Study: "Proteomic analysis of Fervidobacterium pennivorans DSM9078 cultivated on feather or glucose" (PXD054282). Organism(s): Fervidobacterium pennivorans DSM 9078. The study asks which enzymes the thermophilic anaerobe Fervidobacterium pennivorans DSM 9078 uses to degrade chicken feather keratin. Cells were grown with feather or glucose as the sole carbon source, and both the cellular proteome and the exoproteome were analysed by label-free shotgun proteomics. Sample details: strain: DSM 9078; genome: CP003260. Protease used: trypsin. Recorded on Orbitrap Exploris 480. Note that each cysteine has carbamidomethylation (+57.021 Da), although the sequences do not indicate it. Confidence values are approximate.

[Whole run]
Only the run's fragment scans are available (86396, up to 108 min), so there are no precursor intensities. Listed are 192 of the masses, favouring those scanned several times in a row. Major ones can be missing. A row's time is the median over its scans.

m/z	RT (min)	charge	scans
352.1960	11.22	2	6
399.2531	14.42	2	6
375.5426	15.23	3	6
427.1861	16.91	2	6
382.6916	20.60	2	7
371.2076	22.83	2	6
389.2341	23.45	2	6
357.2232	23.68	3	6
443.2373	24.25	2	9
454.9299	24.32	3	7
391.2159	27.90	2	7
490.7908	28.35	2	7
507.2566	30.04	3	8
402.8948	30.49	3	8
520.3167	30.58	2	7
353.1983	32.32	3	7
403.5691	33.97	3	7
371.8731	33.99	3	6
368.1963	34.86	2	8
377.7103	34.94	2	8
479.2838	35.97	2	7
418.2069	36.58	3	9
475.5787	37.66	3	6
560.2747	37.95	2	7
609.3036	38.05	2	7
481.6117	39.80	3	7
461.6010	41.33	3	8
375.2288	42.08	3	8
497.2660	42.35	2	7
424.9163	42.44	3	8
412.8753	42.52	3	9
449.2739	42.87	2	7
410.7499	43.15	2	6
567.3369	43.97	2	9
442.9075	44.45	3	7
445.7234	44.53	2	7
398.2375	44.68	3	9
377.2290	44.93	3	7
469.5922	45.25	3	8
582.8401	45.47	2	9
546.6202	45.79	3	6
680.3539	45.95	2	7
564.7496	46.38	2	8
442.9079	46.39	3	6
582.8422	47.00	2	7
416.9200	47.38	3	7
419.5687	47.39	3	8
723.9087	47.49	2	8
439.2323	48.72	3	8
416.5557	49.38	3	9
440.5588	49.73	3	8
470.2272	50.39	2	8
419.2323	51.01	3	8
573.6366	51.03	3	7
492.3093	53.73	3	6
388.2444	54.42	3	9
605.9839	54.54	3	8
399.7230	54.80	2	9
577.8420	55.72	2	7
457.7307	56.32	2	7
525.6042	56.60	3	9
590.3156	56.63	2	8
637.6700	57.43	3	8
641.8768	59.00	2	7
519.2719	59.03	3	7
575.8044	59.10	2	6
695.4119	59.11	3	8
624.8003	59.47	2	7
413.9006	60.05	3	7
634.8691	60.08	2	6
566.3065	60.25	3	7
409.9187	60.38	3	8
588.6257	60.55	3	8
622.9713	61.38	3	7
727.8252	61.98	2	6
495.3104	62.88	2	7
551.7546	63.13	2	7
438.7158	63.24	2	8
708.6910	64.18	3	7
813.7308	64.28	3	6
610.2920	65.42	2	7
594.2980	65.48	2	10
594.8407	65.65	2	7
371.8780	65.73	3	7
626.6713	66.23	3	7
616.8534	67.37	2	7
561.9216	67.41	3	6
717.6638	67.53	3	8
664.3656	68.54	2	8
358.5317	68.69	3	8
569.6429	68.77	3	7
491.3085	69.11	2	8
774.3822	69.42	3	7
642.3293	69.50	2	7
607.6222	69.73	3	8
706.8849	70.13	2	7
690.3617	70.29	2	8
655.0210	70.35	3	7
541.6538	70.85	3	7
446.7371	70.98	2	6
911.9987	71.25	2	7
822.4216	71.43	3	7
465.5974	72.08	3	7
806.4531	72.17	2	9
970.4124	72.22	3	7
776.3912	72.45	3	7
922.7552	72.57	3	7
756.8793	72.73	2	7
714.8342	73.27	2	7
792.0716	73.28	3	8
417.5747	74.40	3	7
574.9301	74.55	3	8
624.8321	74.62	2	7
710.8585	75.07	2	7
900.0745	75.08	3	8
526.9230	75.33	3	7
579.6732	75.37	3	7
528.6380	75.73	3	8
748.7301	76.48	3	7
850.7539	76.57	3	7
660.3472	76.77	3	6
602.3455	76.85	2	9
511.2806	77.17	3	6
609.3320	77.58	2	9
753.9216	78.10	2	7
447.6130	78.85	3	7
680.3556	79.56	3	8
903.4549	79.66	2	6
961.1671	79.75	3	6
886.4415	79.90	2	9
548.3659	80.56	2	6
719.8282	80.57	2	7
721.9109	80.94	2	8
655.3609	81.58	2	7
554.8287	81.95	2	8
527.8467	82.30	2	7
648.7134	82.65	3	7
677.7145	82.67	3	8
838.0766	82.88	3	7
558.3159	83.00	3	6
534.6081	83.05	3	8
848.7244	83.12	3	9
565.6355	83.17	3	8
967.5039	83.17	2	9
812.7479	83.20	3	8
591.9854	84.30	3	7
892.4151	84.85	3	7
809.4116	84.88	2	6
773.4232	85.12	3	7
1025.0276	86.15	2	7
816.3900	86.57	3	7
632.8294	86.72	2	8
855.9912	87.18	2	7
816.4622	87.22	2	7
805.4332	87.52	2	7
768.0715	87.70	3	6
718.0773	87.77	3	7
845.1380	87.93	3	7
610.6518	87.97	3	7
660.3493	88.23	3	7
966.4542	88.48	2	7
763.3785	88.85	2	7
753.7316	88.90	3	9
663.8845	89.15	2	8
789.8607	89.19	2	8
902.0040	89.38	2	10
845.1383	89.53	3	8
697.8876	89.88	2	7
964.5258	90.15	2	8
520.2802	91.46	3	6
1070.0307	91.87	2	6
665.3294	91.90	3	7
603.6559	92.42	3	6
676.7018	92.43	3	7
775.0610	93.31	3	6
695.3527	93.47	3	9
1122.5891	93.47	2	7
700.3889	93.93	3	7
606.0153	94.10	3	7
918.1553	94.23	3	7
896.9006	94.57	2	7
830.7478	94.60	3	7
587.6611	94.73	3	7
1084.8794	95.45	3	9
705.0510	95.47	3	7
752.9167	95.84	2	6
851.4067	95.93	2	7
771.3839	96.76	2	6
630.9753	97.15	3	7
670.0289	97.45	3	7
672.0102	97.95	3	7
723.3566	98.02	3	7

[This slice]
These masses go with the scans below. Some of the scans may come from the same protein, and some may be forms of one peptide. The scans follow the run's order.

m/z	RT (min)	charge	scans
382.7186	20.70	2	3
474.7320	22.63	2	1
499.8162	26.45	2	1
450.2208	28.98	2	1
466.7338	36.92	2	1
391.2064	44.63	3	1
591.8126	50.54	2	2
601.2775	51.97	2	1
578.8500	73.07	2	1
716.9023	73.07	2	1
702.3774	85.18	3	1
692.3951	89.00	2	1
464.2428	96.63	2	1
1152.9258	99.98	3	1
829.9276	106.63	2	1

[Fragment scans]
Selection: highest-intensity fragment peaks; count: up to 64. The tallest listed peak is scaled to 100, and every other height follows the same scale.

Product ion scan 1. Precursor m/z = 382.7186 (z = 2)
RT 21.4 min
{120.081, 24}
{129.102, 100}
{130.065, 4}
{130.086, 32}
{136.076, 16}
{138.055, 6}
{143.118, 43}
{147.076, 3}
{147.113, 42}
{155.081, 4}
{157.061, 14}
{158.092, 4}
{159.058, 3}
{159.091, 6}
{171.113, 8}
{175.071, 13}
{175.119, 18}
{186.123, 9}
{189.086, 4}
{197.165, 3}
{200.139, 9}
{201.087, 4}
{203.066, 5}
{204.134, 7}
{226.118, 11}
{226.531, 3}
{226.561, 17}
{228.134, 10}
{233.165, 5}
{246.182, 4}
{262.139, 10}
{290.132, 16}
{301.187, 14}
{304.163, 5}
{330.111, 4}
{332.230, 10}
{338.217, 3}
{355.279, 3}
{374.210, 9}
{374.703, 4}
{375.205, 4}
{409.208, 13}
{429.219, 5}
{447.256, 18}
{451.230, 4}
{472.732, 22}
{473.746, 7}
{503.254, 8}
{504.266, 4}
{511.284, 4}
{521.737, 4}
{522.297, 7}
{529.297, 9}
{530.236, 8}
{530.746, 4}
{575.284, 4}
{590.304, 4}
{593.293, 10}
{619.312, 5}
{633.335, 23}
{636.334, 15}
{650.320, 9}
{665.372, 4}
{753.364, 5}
Interpreted peaks: none
Best candidate: unidentified

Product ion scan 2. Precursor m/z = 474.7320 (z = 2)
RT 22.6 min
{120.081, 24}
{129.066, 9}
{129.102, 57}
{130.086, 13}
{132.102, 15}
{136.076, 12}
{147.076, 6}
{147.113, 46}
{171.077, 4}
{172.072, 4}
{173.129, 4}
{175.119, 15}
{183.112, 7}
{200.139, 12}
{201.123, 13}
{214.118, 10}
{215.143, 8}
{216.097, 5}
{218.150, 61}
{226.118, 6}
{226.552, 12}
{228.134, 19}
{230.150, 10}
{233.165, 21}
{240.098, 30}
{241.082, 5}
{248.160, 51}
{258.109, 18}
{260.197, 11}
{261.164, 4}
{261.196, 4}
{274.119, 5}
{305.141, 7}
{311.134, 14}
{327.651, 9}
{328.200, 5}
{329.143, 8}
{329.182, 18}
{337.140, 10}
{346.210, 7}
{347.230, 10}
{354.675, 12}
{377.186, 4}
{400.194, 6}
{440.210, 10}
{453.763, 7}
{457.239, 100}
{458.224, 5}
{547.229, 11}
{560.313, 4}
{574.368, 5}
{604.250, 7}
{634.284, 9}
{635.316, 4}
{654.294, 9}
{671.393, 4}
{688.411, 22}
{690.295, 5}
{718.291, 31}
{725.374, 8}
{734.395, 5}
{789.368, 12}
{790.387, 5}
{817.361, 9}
Interpreted peaks:
132.10	y1
400.19	b3
547.23	b4
274.12	b4^2
604.25	b5
718.29	b6
817.36	b7
654.29	b6-CH4SO
690.30	a6
789.37	a7
Best candidate: RNEM(ox)GNVL
Conf.: 70%
Lower-ranked matches: something else, probability 30%
Protein: Ion-translocating oxidoreductase complex subunit G (rnfG, H9U9Z6), if the peptide is right

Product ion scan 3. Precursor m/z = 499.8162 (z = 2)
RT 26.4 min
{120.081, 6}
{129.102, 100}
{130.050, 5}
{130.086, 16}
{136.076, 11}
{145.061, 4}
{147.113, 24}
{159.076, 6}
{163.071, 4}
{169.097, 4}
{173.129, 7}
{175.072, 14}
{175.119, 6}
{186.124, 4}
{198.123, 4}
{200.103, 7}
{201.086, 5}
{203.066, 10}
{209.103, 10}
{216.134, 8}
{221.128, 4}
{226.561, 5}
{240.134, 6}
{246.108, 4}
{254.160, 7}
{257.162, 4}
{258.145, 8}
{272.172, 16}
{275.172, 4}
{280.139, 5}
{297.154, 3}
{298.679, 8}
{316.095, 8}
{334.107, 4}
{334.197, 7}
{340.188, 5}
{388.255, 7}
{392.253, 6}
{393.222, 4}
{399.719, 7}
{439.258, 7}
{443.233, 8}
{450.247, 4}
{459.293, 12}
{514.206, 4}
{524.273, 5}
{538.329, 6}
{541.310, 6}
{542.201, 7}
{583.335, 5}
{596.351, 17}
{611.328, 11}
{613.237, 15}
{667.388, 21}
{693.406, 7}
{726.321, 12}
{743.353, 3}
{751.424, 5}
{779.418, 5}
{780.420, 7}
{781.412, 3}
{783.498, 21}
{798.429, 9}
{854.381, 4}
Interpreted peaks:
147.11	y1
783.50	y7
392.25	y7^2
216.13	b2
129.10	y1-H2O
130.09	y1-NH3
198.12	b2-H2O
Best candidate: SKPLEVVVK
Conf.: 25%
Lower-ranked matches: something else, probability 75%
Protein: MiaB-like tRNA modifying enzyme (Ferpe_1078, H9UCE0), if the peptide is right

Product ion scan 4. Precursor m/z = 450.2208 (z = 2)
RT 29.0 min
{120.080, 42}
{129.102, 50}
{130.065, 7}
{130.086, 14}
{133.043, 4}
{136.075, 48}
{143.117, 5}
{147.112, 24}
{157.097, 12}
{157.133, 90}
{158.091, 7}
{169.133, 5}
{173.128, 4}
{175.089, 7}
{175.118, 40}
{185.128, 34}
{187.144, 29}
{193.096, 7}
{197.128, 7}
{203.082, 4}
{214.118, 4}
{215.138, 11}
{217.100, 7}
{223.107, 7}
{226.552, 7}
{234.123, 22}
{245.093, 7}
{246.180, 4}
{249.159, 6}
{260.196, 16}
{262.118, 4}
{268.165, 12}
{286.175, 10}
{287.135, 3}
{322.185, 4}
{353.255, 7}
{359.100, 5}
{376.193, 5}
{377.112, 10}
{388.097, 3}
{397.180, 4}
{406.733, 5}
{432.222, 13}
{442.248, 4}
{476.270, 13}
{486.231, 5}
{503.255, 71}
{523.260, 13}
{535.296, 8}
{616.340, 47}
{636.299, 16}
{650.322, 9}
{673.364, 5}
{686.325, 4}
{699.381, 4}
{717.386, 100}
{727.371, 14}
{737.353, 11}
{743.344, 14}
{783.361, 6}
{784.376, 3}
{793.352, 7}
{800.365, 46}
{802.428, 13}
Interpreted peaks:
175.12	y1
376.19	y3
523.26	y4
686.33	y5
743.34	y6
800.37	y7
157.10	b2
214.12	b3
158.09	y1-NH3
129.10	a2
120.08	imm F
136.08	imm Y
Best candidate: VGGYFNSR
Conf.: 99%
Lower-ranked matches: none close
Protein: MiaB-like tRNA modifying enzyme (Ferpe_1078, H9UCE0)

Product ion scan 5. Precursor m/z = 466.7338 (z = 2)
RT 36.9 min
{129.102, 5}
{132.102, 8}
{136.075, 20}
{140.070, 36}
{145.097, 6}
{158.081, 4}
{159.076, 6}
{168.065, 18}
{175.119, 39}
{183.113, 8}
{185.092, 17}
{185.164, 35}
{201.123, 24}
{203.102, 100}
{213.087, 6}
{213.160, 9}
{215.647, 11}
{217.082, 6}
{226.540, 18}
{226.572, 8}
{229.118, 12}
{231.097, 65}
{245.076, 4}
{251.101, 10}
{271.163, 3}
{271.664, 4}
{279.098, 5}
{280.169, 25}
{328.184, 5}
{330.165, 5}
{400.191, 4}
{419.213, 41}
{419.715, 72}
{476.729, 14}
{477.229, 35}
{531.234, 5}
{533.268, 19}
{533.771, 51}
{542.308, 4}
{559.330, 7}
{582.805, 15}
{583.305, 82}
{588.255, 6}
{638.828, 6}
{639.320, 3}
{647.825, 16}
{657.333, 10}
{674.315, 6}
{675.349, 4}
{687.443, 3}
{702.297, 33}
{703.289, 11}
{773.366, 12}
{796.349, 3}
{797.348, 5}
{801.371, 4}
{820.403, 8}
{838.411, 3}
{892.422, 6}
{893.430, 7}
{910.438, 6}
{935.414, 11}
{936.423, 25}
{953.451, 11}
Interpreted peaks:
132.10	y1
533.27	y5
400.19	b3
531.23	b4
588.26	b5
702.30	b6
801.37	b7
213.16	y2-H2O
328.18	y3-NH3
773.37	a7
Best candidate: RNEMGNVL
Conf.: 70%
Lower-ranked matches: something else, probability 30%
Protein: Ion-translocating oxidoreductase complex subunit G (rnfG, H9U9Z6), if the peptide is right

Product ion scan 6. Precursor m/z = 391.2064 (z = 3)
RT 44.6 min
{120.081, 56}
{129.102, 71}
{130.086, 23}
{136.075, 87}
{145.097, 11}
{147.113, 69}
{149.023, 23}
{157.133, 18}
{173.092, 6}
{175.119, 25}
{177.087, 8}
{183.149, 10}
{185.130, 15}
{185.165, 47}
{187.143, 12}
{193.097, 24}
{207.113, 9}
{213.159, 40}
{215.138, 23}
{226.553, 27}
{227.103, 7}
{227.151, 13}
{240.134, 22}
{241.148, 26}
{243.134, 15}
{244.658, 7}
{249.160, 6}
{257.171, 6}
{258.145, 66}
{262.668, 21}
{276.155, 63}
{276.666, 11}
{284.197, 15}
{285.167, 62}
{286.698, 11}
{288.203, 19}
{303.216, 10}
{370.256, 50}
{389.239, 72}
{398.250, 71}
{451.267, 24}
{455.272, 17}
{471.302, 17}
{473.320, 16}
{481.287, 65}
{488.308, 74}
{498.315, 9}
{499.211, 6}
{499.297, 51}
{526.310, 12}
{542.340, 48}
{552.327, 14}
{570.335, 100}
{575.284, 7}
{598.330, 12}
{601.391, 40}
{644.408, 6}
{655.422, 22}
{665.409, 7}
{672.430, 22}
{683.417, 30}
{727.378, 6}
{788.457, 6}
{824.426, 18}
Interpreted peaks: none
Best candidate: no reliable match
Several fragments fit a peptide of similar m/z: RAGLTALVIEK/3 at m/z 390.91, with y1 147.11, y2 276.16, b3 285.17, y3 389.24, b4 398.25, y4 488.31, b5 499.30, b6 570.34, y5 601.39, y6 672.43, b7 683.42

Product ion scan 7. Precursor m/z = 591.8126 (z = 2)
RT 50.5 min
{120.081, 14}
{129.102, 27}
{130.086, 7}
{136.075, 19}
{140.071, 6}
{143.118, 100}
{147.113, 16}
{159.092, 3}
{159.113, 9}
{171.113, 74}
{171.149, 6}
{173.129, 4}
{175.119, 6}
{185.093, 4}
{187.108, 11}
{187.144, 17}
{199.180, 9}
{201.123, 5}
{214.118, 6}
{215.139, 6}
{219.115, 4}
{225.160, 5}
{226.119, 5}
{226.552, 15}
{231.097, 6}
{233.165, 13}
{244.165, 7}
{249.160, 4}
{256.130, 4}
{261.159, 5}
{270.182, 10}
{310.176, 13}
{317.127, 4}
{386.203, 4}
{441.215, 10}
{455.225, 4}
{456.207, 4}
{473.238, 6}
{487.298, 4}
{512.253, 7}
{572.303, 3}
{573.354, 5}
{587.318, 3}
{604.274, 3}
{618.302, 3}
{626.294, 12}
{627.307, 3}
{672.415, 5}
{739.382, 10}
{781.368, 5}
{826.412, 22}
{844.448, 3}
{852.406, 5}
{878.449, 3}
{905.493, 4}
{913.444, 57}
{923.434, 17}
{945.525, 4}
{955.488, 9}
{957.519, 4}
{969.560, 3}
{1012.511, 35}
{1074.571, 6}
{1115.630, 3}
Interpreted peaks:
147.11	y1
310.18	y2
441.22	y3
512.25	y4
626.29	y5
739.38	y6
826.41	y7
913.44	y8
1012.51	y9
171.11	b2
270.18	b3
129.10	y1-H2O
130.09	y1-NH3
143.12	a2
159.11	int. VS-CO
173.13	int. SL-CO
187.11	int. VS
201.12	int. SL
317.13	int. NAM
386.20	int. SLNA
136.08	imm Y
Best candidate: AVVSSLNAMYK
Conf.: 99%
Lower-ranked matches: none close
Protein: Ion-translocating oxidoreductase complex subunit G (rnfG, H9U9Z6)

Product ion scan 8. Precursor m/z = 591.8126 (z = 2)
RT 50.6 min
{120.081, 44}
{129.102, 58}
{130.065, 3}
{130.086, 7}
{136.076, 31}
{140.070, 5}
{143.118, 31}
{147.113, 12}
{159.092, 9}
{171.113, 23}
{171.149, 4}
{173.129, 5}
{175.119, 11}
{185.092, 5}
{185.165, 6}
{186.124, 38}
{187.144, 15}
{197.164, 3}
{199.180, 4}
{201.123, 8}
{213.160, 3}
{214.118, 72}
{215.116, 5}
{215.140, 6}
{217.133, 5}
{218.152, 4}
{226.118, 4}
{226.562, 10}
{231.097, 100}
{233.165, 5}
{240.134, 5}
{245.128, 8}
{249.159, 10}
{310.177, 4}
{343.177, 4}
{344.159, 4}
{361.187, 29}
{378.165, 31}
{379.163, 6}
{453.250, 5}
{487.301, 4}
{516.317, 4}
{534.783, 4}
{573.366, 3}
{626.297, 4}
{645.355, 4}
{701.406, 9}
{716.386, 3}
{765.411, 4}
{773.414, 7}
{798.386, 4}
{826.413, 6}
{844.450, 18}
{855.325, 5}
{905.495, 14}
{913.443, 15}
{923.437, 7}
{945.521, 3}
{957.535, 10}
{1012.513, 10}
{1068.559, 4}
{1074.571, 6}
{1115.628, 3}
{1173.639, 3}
Same precursor as scan 7 and at about the same time. Recurring here: that scan's b2, y1, y2, y5, y7, y8 and y9.
Interpreted peaks:
147.11	y1
310.18	y2
626.30	y5
826.41	y7
913.44	y8
1012.51	y9
171.11	b2
129.10	y1-H2O
130.09	y1-NH3
143.12	a2
136.08	imm Y
Best candidate: AVVSSLNAMYK
Conf.: 99%
Lower-ranked matches: none close
Protein: Ion-translocating oxidoreductase complex subunit G (rnfG, H9U9Z6)
Probably mixed in: KLVTDEKIAQELVER/3 at m/z 591.00, with y1 175.12, y4 516.32, y5 645.36, y6 773.41, y7 844.45, y8 957.54

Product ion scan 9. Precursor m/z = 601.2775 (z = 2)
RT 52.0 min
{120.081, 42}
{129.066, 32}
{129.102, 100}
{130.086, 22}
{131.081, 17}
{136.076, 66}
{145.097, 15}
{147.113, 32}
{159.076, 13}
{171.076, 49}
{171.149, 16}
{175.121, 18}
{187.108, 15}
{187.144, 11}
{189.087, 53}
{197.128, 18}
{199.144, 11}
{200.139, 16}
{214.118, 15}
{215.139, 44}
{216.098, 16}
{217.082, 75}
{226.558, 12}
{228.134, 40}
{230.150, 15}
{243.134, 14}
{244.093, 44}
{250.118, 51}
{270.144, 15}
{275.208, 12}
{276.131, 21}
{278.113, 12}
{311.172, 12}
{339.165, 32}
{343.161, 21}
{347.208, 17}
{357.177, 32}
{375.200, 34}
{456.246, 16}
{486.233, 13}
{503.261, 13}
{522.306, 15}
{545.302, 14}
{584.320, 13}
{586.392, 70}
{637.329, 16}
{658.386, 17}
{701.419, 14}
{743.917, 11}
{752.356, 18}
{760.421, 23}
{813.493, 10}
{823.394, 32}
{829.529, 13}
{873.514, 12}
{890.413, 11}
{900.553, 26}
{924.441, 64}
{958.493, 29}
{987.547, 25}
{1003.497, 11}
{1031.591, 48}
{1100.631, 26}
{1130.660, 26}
Interpreted peaks:
175.12	y1
522.31	y4
637.33	y5
752.36	y6
823.39	y7
924.44	y8
278.11	b2
250.12	a2
120.08	imm F
136.08	imm Y
Best candidate: NYTADDFISR
Conf.: 99%
Lower-ranked matches: none close
Protein: MiaB-like tRNA modifying enzyme (Ferpe_1078, H9UCE0)
Probably mixed in: TDVNELVMAKDPLTKK/3 at m/z 601.33, with y1 147.11, b2 217.08, y2 275.21, y5 586.39, y6 701.42, y8 900.55, y9 1031.59, y10 1130.66

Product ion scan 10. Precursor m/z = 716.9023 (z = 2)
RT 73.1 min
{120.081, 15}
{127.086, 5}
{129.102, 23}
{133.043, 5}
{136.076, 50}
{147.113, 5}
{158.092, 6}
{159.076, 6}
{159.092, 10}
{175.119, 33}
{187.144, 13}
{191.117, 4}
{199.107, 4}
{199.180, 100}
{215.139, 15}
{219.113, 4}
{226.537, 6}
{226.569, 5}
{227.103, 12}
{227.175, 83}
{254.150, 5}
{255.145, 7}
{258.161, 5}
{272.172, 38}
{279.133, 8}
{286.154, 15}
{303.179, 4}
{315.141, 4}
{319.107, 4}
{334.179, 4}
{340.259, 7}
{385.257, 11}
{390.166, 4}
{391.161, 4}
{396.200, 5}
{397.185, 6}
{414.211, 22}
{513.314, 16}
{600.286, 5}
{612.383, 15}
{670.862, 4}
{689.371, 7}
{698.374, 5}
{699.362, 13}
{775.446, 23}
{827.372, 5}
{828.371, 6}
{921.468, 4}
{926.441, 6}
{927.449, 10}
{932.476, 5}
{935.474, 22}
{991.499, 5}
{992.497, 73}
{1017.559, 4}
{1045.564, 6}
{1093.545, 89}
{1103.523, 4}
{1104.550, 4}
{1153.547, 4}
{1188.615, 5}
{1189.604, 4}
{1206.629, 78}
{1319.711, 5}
Interpreted peaks:
175.12	y1
272.17	y2
385.26	y3
513.31	y4
612.38	y5
775.45	y6
935.47	y7
992.50	y8
1093.55	y9
1206.63	y10
1319.71	y11
227.18	b2
340.26	b3
158.09	y1-NH3
255.15	y2-NH3
1188.62	y10-H2O
1189.60	y10-NH3
199.18	a2
159.08	int. TG
187.14	int. LT-CO
215.14	int. LT
319.11	int. TGC
133.04	imm C(cam)
136.08	imm Y
Best candidate: IILTGCYVQIPR
Conf.: 99%
Lower-ranked matches: none close
Protein: MiaB-like tRNA modifying enzyme (Ferpe_1078, H9UCE0)

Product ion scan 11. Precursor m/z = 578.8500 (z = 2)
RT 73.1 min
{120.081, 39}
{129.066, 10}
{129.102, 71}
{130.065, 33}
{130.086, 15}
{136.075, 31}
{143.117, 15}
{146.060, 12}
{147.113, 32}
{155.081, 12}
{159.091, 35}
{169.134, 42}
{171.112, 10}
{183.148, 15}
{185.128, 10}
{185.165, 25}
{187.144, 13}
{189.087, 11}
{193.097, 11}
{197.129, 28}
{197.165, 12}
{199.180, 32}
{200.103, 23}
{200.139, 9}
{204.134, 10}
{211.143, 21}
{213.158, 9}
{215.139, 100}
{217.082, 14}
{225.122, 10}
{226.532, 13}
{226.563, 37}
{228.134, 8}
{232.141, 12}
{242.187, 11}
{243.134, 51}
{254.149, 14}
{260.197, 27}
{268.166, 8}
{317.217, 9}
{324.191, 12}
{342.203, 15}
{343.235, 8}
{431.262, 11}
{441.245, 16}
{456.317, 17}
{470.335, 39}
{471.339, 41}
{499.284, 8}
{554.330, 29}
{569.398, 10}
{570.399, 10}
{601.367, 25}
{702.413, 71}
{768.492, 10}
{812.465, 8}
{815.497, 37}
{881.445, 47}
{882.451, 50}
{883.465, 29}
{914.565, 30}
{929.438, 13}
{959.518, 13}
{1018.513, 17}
Interpreted peaks:
147.11	y1
204.13	y2
317.22	y3
431.26	y4
601.37	y6
702.41	y7
815.50	y8
914.57	y9
243.13	b2
342.20	b3
129.10	y1-H2O
130.09	y1-NH3
225.12	b2-H2O
324.19	b3-H2O
215.14	a2
Best candidate: EIVITGLNLGK
Conf.: 99%
Lower-ranked matches: none close
Protein: MiaB-like tRNA modifying enzyme (Ferpe_1078, H9UCE0)

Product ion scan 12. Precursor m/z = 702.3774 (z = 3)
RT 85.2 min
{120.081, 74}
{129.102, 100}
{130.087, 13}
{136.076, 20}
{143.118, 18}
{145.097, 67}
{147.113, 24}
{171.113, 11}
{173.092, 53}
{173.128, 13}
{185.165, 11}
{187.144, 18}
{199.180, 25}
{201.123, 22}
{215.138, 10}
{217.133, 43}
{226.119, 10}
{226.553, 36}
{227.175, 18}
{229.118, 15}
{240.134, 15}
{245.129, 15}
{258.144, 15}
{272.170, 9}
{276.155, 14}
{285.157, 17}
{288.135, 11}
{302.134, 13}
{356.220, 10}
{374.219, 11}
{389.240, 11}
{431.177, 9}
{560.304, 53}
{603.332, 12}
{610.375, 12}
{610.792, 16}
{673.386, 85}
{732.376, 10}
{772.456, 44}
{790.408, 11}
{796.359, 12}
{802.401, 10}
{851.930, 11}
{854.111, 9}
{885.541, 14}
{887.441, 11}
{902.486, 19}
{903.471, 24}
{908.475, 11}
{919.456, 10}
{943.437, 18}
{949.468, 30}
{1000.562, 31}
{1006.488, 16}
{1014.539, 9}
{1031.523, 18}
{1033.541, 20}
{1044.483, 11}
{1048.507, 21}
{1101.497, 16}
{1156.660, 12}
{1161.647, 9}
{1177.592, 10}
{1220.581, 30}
Interpreted peaks:
147.11	y1
276.16	y2
389.24	y3
560.30	y5
673.39	y6
772.46	y7
885.54	y8
1000.56	y9
1156.66	y11
902.49	y16^2
173.09	b2
302.13	b3
431.18	b4
949.47	b8
1006.49	b9
1220.58	b11
610.79	b11^2
129.10	y1-H2O
130.09	y1-NH3
258.14	y2-H2O
145.10	a2
143.12	int. LG-CO
171.11	int. LG
201.12	int. DL-CO
229.12	int. DL
285.16	int. NLG
136.08	imm Y
Best candidate: TAEEYKNLGVDLVLGNLEK
Conf.: 99%
Lower-ranked matches: none close
Protein: MiaB-like tRNA modifying enzyme (Ferpe_1078, H9UCE0)

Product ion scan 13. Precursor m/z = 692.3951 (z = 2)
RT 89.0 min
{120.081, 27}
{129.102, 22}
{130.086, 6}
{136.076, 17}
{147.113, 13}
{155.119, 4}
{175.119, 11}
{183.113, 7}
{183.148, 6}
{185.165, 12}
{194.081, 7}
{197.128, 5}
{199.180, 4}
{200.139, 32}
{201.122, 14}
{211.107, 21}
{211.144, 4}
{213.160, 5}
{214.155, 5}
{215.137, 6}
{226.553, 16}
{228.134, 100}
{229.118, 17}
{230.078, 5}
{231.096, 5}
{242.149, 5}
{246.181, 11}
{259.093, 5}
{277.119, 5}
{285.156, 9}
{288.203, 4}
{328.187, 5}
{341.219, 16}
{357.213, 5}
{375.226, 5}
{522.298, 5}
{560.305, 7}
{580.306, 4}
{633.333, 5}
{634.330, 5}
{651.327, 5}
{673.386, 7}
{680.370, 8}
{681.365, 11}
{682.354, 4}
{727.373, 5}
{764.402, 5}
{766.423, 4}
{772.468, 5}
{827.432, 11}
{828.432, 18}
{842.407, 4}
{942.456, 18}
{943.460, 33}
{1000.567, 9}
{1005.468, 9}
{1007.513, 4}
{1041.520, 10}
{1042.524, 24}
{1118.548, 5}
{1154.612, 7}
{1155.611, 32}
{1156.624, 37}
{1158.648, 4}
Relative to scan 12, this peptide measures about 721.33 Da lighter. The peaks in common include that scan's y1, y5, y6 and y9. Shifted by that mass: that scan's b8 to 228.13 (b2 here), b9 to 285.16 (b3 here).
Interpreted peaks:
147.11	y1
560.31	y5
673.39	y6
1000.57	y9
228.13	b2
285.16	b3
129.10	y1-H2O
130.09	y1-NH3
211.11	b2-NH3
200.14	a2
328.19	int. VDL
Best candidate: NLGVDLVLGNLEK
Conf.: 99%
Lower-ranked matches: none close
Protein: MiaB-like tRNA modifying enzyme (Ferpe_1078, H9UCE0)
Probably mixed in: VQLVDFGTFEVK/2 at m/z 691.37, with y2 246.18, b3 341.22, y3 375.23, y7 827.43, y8 942.46, b9 1007.51, y9 1041.52, y10 1154.61

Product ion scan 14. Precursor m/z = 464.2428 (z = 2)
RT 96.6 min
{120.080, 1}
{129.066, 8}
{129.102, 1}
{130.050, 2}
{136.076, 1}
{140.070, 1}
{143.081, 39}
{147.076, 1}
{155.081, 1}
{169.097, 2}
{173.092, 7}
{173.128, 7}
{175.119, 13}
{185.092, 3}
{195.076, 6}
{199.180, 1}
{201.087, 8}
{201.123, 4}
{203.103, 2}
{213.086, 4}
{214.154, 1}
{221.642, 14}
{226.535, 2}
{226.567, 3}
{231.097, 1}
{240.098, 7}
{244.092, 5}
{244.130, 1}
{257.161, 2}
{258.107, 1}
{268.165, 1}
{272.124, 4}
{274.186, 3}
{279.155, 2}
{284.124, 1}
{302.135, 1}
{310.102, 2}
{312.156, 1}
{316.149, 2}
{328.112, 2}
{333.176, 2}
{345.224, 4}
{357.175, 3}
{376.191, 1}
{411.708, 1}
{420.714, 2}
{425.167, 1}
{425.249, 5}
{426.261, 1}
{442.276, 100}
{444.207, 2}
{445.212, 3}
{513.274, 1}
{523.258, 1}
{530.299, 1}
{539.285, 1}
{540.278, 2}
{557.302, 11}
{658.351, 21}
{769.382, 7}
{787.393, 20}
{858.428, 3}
Interpreted peaks: none
Best candidate: no confident match

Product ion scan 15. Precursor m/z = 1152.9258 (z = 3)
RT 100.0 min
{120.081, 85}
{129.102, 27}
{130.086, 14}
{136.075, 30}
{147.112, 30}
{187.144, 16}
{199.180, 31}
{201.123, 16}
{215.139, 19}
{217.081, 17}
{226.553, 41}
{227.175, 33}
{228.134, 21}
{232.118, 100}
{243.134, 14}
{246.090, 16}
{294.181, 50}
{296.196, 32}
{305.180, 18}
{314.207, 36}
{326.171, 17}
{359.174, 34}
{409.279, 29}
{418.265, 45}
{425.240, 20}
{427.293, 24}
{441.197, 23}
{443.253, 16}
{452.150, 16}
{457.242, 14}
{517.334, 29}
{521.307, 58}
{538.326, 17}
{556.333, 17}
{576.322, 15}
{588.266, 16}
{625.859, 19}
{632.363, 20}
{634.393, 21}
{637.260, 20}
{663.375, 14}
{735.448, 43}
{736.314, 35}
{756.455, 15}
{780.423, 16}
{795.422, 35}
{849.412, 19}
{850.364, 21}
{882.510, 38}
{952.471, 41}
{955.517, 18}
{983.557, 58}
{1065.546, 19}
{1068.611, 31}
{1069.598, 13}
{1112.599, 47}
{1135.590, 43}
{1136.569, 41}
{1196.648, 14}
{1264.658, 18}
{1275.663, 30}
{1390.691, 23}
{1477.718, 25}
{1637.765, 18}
Interpreted peaks: none
Best candidate: unknown

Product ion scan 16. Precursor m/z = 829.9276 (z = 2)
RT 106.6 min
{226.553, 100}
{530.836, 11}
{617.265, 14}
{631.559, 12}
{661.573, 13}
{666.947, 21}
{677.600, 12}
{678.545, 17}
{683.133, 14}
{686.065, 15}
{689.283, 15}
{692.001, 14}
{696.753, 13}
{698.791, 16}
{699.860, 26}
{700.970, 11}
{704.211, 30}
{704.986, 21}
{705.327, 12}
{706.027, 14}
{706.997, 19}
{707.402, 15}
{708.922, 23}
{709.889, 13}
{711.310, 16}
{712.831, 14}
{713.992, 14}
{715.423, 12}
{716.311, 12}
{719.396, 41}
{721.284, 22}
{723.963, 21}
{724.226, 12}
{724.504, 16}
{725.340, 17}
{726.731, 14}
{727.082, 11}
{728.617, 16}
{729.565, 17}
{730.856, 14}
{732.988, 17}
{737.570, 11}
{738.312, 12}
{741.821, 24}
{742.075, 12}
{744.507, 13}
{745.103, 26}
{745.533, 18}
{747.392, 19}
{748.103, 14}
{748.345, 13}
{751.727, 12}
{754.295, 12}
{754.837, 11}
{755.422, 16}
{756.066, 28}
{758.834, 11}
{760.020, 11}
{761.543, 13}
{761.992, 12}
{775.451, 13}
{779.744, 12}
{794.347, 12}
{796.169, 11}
Interpreted peaks: none
Best candidate: none found

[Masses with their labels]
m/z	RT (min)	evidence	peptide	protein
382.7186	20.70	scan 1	unassigned	-
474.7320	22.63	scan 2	RNEM(ox)GNVL (uncertain)	rnfG, if the peptide is right
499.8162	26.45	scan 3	SKPLEVVVK (only a guess)	MiaB-like tRNA modifying enzyme (H9UCE0), if the peptide is right
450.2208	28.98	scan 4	VGGYFNSR	MiaB-like tRNA modifying enzyme (H9UCE0)
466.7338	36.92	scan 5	RNEMGNVL (uncertain)	rnfG, if the peptide is right
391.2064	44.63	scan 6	unassigned	-
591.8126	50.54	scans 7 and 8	AVVSSLNAMYK	rnfG
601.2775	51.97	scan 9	NYTADDFISR	MiaB-like tRNA modifying enzyme (H9UCE0)
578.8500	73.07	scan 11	EIVITGLNLGK	MiaB-like tRNA modifying enzyme (H9UCE0)
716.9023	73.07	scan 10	IILTGCYVQIPR	MiaB-like tRNA modifying enzyme (H9UCE0)
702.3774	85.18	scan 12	TAEEYKNLGVDLVLGNLEK	MiaB-like tRNA modifying enzyme (H9UCE0)
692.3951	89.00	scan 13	NLGVDLVLGNLEK	MiaB-like tRNA modifying enzyme (H9UCE0)
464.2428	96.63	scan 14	unassigned	-
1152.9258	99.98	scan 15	unassigned	-
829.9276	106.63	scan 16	unassigned	-

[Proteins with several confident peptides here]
- Scans 4, 9, 10, 11, 12 and 13: 6 peptides of MiaB-like tRNA modifying enzyme (Ferpe_1078, H9UCE0). These scans cover residues 73-103, 113-120, 189-199 and 270-279 of its 432 residues. Scan 3 may belong here too.